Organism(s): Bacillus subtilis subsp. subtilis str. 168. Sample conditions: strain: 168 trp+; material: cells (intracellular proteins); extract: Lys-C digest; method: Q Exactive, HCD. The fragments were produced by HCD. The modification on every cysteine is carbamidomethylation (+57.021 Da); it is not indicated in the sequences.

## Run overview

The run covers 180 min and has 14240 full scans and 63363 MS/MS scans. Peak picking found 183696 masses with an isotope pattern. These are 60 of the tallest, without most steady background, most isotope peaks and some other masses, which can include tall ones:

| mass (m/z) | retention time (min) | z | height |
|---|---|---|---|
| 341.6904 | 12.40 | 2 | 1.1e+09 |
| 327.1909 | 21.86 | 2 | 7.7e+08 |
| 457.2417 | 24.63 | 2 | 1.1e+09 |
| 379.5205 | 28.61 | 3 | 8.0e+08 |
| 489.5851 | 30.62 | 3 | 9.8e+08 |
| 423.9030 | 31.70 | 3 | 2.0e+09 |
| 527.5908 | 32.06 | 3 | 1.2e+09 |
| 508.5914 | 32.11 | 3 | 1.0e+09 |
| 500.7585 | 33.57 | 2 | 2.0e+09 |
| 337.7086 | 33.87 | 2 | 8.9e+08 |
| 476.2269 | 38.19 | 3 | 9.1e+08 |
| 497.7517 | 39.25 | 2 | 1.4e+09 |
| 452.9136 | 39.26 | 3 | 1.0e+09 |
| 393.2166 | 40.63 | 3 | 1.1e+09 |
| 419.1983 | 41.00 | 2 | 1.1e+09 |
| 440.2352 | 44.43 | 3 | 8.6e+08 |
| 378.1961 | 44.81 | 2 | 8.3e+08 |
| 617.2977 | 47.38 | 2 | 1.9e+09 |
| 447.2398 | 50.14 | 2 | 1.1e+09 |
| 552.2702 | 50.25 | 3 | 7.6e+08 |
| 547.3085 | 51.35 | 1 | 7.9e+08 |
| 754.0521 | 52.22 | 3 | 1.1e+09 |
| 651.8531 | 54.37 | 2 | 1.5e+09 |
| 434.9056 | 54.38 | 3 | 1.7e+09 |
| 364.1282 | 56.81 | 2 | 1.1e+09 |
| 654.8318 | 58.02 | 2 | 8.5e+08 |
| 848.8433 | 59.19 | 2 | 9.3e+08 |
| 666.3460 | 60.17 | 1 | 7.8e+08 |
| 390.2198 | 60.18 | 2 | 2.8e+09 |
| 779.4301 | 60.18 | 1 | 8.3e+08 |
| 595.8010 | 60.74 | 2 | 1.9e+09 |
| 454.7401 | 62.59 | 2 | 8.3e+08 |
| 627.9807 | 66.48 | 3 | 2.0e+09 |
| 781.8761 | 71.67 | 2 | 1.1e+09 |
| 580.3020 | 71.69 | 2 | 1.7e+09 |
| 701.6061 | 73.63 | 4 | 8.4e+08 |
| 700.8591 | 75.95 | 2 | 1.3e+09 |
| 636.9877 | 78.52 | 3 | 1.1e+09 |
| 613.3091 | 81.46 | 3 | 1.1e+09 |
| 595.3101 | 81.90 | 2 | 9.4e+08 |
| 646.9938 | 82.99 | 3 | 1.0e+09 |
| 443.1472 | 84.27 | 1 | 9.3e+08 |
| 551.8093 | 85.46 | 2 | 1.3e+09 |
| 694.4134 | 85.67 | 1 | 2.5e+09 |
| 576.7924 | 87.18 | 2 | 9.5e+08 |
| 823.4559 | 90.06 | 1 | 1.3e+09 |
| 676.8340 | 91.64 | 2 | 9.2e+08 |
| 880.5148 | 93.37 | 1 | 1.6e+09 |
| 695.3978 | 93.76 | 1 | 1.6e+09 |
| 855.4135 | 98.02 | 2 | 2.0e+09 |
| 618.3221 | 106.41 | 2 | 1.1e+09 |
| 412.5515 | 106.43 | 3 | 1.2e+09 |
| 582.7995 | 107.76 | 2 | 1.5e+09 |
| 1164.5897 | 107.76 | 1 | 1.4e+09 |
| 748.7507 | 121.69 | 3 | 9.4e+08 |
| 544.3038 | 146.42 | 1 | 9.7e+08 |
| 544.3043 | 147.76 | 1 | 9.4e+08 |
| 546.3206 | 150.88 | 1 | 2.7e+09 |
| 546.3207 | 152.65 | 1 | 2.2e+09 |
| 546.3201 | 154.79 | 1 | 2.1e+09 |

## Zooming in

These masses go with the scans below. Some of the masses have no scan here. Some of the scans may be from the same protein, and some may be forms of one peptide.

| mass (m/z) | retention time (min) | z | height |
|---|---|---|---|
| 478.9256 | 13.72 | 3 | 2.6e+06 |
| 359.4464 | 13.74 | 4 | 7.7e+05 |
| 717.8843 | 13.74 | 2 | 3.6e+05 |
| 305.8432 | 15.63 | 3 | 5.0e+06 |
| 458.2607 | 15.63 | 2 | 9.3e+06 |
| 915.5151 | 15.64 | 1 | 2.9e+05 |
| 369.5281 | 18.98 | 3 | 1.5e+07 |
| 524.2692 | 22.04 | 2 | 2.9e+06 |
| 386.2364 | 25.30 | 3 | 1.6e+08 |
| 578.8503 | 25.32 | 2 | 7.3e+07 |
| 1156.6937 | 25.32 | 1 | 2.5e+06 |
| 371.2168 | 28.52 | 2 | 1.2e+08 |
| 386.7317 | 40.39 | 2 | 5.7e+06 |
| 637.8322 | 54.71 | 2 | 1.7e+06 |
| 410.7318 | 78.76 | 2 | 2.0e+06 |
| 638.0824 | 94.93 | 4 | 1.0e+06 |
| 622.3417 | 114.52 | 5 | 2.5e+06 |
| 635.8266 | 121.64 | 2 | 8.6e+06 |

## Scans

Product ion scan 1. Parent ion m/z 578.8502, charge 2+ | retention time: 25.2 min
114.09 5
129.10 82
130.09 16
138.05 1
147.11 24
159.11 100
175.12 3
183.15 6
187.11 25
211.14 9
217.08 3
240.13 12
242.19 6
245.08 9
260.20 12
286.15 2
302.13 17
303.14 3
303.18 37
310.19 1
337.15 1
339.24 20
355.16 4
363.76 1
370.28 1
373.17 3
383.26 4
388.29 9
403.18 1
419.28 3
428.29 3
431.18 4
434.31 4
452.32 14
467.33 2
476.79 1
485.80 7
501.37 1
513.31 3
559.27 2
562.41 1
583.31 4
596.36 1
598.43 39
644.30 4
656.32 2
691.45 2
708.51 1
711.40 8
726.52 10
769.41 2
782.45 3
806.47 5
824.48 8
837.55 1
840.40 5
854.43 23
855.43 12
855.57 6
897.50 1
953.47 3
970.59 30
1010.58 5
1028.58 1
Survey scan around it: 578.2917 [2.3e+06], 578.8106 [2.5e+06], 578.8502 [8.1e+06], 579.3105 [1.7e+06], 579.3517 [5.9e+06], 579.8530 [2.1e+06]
Ion assignments: 147.11 (y_1+ +K) | 260.20 (y_2+ +I) | 388.29 (y_3+ +K) | 501.37 (y_4+ +I) | 598.43 (y_5+ +P) | 726.52 (y_6+ +K) | 363.76 (y_6++) | 855.57 (y_7+ +E) | 428.29 (y_7++) | 970.59 (y_8+ +D) | 485.80 (y_8++) | 187.11 (b_2+ +SV) | 302.13 (b_3+ +D) | 431.18 (b_4+ +E) | 559.27 (b_5+ +K) | 656.32 (b_6+ +P) | 769.41 (b_7+ +I) | 897.50 (b_8+ +K) | 1010.58 (b_9+ +I) | 129.10 (y_1-H2O+) | 130.09 (y_1-NH3+) | 242.19 (y_2-H2O+) | 370.28 (y_3-H2O+) | 837.55 (y_7-H2O+) | 419.28 (y_7-H2O++) | 476.79 (y_8-H2O++) | 159.11 (a_2+) | 403.18 (a_4+) | 183.15 (internal PI-CO) | 211.14 (internal PI) | 217.08 (internal DE-CO) | 245.08 (internal DE) | 339.24 (internal KPI) | 355.16 (internal DEK-H2O) | 373.17 (internal DEK) | 452.32 (internal PIKI) | 467.33 (internal KPIK)
Likeliest peptide: SVDEKPIKIK - 0.99

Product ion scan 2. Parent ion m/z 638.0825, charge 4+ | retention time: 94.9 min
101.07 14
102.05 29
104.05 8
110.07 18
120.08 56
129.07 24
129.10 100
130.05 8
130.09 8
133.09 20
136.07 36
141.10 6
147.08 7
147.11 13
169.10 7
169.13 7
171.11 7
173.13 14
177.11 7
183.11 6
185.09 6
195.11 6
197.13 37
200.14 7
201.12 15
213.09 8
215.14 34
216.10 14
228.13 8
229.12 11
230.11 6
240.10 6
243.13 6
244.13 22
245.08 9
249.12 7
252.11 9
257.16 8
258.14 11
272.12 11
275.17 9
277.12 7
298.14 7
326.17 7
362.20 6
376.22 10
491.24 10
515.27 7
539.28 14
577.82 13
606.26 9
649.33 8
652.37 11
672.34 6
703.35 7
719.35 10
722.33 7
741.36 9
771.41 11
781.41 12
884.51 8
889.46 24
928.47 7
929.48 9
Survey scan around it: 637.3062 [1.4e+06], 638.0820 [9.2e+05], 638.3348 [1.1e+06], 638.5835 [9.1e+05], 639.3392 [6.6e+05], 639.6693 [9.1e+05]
Ion assignments: 147.11 (y_1+ +K) | 275.17 (y_2+ +Q) | 362.20 (y_3+ +S) | 491.24 (y_4+ +E) | 606.26 (y_5+ +D) | 719.35 (y_6+ +L) | 889.46 (y_8+ +GL) | 243.13 (b_2+ +EI) | 515.27 (b_9++) | 129.10 (y_1-H2O+) | 130.09 (y_1-NH3+) | 257.16 (y_2-H2O+) | 258.14 (y_2-NH3+) | 326.17 (b_3-H2O+) | 102.05 (a_1+) | 215.14 (a_2+) | 101.07 (imm Q) | 120.08 (imm F)
Likeliest peptide: EITNNETVKNLEFKGLLDESQK - 0.90

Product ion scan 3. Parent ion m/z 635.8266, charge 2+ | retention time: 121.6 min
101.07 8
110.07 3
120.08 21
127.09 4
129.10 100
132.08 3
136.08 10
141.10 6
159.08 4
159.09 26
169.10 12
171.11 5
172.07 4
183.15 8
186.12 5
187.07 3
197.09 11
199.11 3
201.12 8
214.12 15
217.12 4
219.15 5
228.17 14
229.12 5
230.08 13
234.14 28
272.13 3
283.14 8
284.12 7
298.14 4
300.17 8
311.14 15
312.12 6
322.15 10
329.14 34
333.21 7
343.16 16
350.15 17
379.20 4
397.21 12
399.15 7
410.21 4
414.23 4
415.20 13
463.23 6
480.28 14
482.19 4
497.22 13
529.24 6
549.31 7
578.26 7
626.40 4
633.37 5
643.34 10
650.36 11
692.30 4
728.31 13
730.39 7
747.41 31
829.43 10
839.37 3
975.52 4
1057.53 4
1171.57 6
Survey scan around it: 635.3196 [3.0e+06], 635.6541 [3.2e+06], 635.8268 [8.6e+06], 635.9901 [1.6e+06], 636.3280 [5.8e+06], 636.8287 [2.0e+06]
Ion assignments: 234.14 (y_2+ +KS) | 333.21 (y_3+ +V) | 480.28 (y_4+ +F) | 643.34 (y_5+ +Y) | 829.43 (y_6+ +W) | 1057.53 (y_8+ +DL) | 1171.57 (y_9+ +N) | 214.12 (b_2+ +VN) | 329.14 (b_3+ +D) | 217.12 (y_2-NH3+) | 197.09 (b_2-NH3+) | 311.14 (b_3-H2O+) | 312.12 (b_3-NH3+) | 186.12 (a_2+) | 343.16 (internal NDL) | 410.21 (internal YFV) | 415.20 (internal DLW) | 463.23 (internal LWY) | 497.22 (internal WYF) | 529.24 (internal NDLW) | 578.26 (internal DLWY) | 120.08 (imm F) | 136.08 (imm Y) | 159.09 (imm W)
Likeliest peptide: VNDLWYFVKS - 0.99

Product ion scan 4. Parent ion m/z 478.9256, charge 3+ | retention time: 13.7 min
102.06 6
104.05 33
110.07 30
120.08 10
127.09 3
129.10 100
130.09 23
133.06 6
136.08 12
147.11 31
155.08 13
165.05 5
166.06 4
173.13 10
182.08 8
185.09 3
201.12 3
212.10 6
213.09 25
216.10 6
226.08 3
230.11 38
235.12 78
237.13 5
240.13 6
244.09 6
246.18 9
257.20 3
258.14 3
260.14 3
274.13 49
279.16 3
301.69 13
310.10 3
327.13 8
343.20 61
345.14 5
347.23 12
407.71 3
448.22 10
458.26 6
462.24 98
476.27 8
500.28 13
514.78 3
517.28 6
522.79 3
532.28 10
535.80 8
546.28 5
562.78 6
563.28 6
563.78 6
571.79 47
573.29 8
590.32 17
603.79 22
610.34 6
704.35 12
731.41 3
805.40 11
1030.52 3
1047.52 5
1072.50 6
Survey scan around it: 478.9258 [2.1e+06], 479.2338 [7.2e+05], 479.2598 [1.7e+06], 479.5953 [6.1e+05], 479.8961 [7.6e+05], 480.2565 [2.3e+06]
Ion assignments: 147.11 (y_1+ +K) | 246.18 (y_2+ +V) | 347.23 (y_3+ +T) | 476.27 (y_4+ +E) | 590.32 (y_5+ +N) | 704.35 (y_6+ +N) | 805.40 (y_7+ +T) | 1047.52 (y_9+ +EI) | 260.14 (b_2+ +MK) | 517.28 (b_4+ +KE) | 731.41 (b_6+ +IT) | 129.10 (y_1-H2O+) | 130.09 (y_1-NH3+) | 458.26 (y_4-H2O+) | 573.29 (y_5-NH3+) | 102.06 (imm E) | 104.05 (imm M)
Likeliest peptide: MKKEITNNETVK - 0.99

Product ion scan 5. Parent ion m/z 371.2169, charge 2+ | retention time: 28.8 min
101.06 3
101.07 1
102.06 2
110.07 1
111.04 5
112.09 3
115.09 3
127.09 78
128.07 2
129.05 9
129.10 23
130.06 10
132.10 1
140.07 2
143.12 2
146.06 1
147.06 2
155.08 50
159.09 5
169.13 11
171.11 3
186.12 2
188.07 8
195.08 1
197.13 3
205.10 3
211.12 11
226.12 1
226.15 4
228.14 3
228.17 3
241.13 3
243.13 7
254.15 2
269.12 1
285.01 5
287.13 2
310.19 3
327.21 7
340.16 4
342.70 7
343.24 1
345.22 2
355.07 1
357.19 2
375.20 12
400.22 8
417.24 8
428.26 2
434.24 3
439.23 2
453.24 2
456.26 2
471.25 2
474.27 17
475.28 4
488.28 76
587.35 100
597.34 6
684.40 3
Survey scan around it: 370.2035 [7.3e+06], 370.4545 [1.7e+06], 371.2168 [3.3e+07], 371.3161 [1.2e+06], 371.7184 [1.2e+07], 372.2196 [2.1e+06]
Ion assignments: 488.28 (y_4+) | 587.35 (y_5+ +V) | 684.40 (y_6+ +P) | 342.70 (y_6++) | 155.08 (b_2+ +GP) | 254.15 (b_3+ +V) | 471.25 (y_4-NH3+) | 127.09 (a_2+) | 226.15 (a_3+) | 169.13 (internal PV-CO) | 197.13 (internal PV) | 112.09 (imm R-NH3)
Likeliest peptide: GPVVDVR - 0.60

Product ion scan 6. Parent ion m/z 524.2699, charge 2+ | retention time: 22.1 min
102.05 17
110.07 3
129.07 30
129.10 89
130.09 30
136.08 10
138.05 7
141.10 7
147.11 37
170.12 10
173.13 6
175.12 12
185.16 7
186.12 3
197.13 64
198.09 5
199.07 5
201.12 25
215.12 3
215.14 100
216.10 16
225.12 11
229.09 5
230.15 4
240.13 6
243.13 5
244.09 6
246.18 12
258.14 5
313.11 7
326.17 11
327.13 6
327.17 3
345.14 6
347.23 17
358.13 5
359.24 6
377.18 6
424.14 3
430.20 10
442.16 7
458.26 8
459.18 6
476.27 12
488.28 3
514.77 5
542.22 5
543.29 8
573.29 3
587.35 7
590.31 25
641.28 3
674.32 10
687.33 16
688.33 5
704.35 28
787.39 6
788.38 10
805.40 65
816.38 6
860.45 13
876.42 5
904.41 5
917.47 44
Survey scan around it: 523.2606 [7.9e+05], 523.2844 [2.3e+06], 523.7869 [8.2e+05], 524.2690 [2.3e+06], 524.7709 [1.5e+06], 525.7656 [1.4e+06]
Compared with scan 4, this peptide measures about 387.23 Da lighter. Recurring here: that scan's y_1+, y_2+, y_3+, y_4+, y_5+, y_6+ and y_7+.
Ion assignments: 147.11 (y_1+ +K) | 246.18 (y_2+ +V) | 347.23 (y_3+ +T) | 476.27 (y_4+ +E) | 590.31 (y_5+ +N) | 704.35 (y_6+ +N) | 805.40 (y_7+ +T) | 243.13 (b_2+ +EI) | 129.10 (y_1-H2O+) | 130.09 (y_1-NH3+) | 458.26 (y_4-H2O+) | 573.29 (y_5-NH3+) | 687.33 (y_6-NH3+) | 787.39 (y_7-H2O+) | 788.38 (y_7-NH3+) | 225.12 (b_2-H2O+) | 326.17 (b_3-H2O+) | 102.05 (a_1+) | 215.14 (a_2+) | 173.13 (internal TV-CO) | 198.09 (internal TN-H2O) | 201.12 (internal TV) | 216.10 (internal TN) | 229.09 (internal NN) | 244.09 (internal NE) | 327.13 (internal NET-H2O) | 345.14 (internal NET) | 358.13 (internal NNE) | 459.18 (internal TNNE)
Likeliest peptide: EITNNETVK - 0.99

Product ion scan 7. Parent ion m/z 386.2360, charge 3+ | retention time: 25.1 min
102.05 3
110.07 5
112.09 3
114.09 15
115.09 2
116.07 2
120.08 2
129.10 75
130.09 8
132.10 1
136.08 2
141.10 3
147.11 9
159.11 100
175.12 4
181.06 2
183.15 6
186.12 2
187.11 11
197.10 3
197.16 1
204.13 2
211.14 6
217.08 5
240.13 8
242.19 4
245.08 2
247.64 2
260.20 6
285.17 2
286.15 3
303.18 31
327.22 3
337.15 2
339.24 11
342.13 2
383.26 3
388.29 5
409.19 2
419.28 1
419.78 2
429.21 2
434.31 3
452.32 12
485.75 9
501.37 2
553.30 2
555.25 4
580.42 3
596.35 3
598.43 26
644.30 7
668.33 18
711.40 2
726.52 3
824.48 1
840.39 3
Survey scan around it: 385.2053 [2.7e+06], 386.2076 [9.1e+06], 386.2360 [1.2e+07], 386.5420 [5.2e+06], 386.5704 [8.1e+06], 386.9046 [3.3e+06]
Same neutral mass as scan 1, at another charge and at about the same time. Recurring here: scan 1's b_2+, y_1+, y_2+, y_3+, y_4+, y_5+ and y_6+.
Ion assignments: 147.11 (y_1+ +K) | 260.20 (y_2+ +I) | 388.29 (y_3+ +K) | 501.37 (y_4+ +I) | 598.43 (y_5+ +P) | 726.52 (y_6+ +K) | 187.11 (b_2+ +SV) | 129.10 (y_1-H2O+) | 130.09 (y_1-NH3+) | 242.19 (y_2-H2O+) | 419.28 (y_7-H2O++) | 159.11 (a_2+) | 339.24 (internal KPI) | 452.32 (internal PIKI) | 102.05 (imm E)
Likeliest peptide: SVDEKPIKIK - 0.99

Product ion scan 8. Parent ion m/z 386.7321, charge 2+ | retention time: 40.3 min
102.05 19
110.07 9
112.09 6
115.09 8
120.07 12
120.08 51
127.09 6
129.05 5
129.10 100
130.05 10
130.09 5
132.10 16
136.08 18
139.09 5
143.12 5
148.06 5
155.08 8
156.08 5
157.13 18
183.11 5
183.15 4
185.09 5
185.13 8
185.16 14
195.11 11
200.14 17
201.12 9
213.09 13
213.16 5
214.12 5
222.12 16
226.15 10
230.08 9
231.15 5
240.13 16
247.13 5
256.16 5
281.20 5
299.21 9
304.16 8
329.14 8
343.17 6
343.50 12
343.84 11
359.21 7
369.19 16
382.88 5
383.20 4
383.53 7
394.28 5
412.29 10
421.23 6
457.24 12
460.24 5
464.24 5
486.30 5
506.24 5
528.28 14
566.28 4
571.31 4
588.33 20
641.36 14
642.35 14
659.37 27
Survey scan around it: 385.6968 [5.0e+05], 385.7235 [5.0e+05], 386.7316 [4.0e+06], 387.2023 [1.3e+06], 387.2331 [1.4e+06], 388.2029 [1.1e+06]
Ion assignments: 132.10 (y_1+ +L) | 247.13 (y_2+ +D) | 460.24 (y_4+ +VN) | 588.33 (y_5+ +K) | 659.37 (y_6+ +A) | 185.13 (b_2+ +LA) | 412.29 (b_4+ +KV) | 641.36 (b_6+ +ND) | 571.31 (y_5-NH3+) | 642.35 (y_6-NH3+) | 394.28 (b_4-H2O+) | 157.13 (a_2+) | 299.21 (internal AKV) | 329.14 (internal VND) | 457.24 (internal KVND)
Likeliest peptide: LAKVNDL - 0.99

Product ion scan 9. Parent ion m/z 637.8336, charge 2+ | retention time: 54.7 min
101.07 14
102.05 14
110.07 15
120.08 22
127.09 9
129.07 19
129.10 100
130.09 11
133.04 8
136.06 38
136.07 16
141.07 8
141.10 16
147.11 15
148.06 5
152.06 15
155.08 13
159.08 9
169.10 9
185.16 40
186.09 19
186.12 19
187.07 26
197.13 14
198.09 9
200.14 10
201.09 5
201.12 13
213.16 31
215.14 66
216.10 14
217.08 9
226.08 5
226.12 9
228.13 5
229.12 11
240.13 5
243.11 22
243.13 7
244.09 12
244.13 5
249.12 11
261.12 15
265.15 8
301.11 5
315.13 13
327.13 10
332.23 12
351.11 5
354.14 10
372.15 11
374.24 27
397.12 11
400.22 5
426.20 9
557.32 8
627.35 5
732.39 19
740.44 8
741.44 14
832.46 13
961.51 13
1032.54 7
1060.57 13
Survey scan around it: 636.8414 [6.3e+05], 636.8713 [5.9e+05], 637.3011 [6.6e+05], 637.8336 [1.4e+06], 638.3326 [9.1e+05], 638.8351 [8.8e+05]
Ion assignments: nothing assigned
Likeliest peptide: no confident match

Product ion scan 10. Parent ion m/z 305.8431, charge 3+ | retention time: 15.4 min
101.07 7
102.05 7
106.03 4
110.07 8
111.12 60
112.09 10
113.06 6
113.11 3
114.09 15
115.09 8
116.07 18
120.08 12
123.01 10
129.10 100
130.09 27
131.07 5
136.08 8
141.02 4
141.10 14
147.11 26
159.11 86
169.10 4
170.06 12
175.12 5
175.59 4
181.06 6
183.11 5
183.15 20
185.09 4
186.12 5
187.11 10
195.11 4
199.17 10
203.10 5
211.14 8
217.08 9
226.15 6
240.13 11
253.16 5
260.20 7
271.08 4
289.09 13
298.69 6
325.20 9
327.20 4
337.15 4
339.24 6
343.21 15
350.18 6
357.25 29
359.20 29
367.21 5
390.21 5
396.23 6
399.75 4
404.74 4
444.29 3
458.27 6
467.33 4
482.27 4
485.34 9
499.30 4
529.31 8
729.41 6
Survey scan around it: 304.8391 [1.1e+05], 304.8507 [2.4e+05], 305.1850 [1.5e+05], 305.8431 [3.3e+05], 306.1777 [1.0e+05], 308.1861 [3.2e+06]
Compared with scan 1, the neutral mass is about 241.18 Da lighter. Recurring here: scan 1's b_2+, y_1+ and y_2+. Moved by the same mass: scan 1's y_5+ to 357.25 (y_3+ here), y_6+ to 485.34 (y_4+ here), y_8+ to 729.41 (y_6+ here).
Ion assignments: 147.11 (y_1+ +K) | 260.20 (y_2+ +I) | 357.25 (y_3+ +P) | 485.34 (y_4+ +K) | 729.41 (y_6+ +DE) | 187.11 (b_2+ +SV) | 129.10 (y_1-H2O+) | 130.09 (y_1-NH3+) | 467.33 (y_4-H2O+) | 298.69 (y_5-H2O++) | 169.10 (b_2-H2O+) | 159.11 (a_2+) | 102.05 (imm E)
Likeliest peptide: SVDEKPIK - 0.99

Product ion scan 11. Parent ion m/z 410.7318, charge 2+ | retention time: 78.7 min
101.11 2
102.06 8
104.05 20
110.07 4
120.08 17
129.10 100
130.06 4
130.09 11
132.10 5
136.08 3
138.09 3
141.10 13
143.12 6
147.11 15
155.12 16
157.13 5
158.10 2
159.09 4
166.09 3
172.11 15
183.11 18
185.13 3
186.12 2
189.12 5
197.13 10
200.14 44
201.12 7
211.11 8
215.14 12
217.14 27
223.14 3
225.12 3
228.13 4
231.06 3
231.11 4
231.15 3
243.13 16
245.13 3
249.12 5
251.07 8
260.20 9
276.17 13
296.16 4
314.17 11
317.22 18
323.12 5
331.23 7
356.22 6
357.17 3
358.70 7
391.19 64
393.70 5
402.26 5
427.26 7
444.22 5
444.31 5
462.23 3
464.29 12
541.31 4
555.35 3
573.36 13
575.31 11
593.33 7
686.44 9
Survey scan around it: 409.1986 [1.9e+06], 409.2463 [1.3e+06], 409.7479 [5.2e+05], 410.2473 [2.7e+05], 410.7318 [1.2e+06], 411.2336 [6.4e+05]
Ion assignments: 132.10 (y_1+ +L) | 189.12 (y_2+ +G) | 317.22 (y_3+ +K) | 464.29 (y_4+ +F) | 593.33 (y_5+ +E) | 228.13 (b_2+ +NL) | 357.17 (b_3+ +E) | 575.31 (y_5-H2O+) | 211.11 (b_2-NH3+) | 200.14 (a_2+) | 101.11 (imm K) | 102.06 (imm E) | 120.08 (imm F)
Likeliest peptide: NLEFKGL - 0.65

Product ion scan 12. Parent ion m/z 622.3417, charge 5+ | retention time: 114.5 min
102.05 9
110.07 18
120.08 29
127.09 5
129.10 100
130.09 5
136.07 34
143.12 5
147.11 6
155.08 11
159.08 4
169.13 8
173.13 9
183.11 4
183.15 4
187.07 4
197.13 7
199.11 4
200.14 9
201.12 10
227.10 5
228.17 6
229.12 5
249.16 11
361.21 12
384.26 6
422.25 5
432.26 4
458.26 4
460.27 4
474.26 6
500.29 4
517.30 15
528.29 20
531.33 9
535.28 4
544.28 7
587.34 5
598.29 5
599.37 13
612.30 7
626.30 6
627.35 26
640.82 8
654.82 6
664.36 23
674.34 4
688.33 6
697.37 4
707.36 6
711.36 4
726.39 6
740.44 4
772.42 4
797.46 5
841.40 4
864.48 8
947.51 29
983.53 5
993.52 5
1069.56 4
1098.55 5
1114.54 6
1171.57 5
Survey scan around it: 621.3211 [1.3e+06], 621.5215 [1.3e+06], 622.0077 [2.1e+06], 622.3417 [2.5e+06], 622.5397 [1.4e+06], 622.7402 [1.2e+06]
Ion assignments: 147.11 (y_1+ +K) | 947.51 (y_8+) | 474.26 (y_8++) | 528.29 (b_5+) | 627.35 (b_6+ +V) | 740.44 (b_7+ +L) | 797.46 (b_8+ +G) | 129.10 (y_1-H2O+) | 130.09 (y_1-NH3+) | 500.29 (a_5+) | 688.33 (internal PEIYNA) | 102.05 (imm E) | 110.07 (imm H) | 120.08 (imm F) | 136.07 (imm Y)
Likeliest peptide: GRVSQVLGPVVDVRFEDGHLPEIYNAIK - 0.60

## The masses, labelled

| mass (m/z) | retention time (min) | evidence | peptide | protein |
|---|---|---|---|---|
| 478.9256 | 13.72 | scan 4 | MKKEITNNETVK | yydF |
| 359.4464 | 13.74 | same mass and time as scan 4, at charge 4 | MKKEITNNETVK | yydF |
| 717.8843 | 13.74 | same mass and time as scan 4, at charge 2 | MKKEITNNETVK | yydF |
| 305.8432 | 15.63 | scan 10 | SVDEKPIK | opuAA |
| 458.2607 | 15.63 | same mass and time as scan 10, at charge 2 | SVDEKPIK | opuAA |
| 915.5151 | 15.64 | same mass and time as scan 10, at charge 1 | SVDEKPIK | opuAA |
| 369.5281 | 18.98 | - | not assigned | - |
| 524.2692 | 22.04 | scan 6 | EITNNETVK | yydF |
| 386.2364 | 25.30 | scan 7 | SVDEKPIKIK | opuAA |
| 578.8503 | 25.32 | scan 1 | SVDEKPIKIK | opuAA |
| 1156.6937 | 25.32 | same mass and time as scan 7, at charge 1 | SVDEKPIKIK | opuAA |
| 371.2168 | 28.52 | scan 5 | GPVVDVR (uncertain) | atpD, if the peptide is right |
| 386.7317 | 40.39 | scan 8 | LAKVNDL | yydF |
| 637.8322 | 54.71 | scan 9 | not assigned | - |
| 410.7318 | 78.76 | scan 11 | NLEFKGL (uncertain) | yydF, if the peptide is right |
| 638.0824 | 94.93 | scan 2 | EITNNETVKNLEFKGLLDESQK | yydF |
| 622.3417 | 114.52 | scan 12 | GRVSQVLGPVVDVRFEDGHLPEIYNAIK (uncertain) | atpD, if the peptide is right |
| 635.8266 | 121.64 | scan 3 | VNDLWYFVKS | yydF |

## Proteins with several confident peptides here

- Scans 1, 7 and 10: 2 peptides of Glycine betaine transport ATP-binding protein OpuAA (opuAA, P46920). These scans cover residues 2-11 of its 418 residues.
- Scans 2, 3, 4, 6 and 8: 5 peptides of Putative exported peptide YydF (yydF, Q45596). These scans cover residues 1-38 of its 49 residues. Scan 11 may belong here too.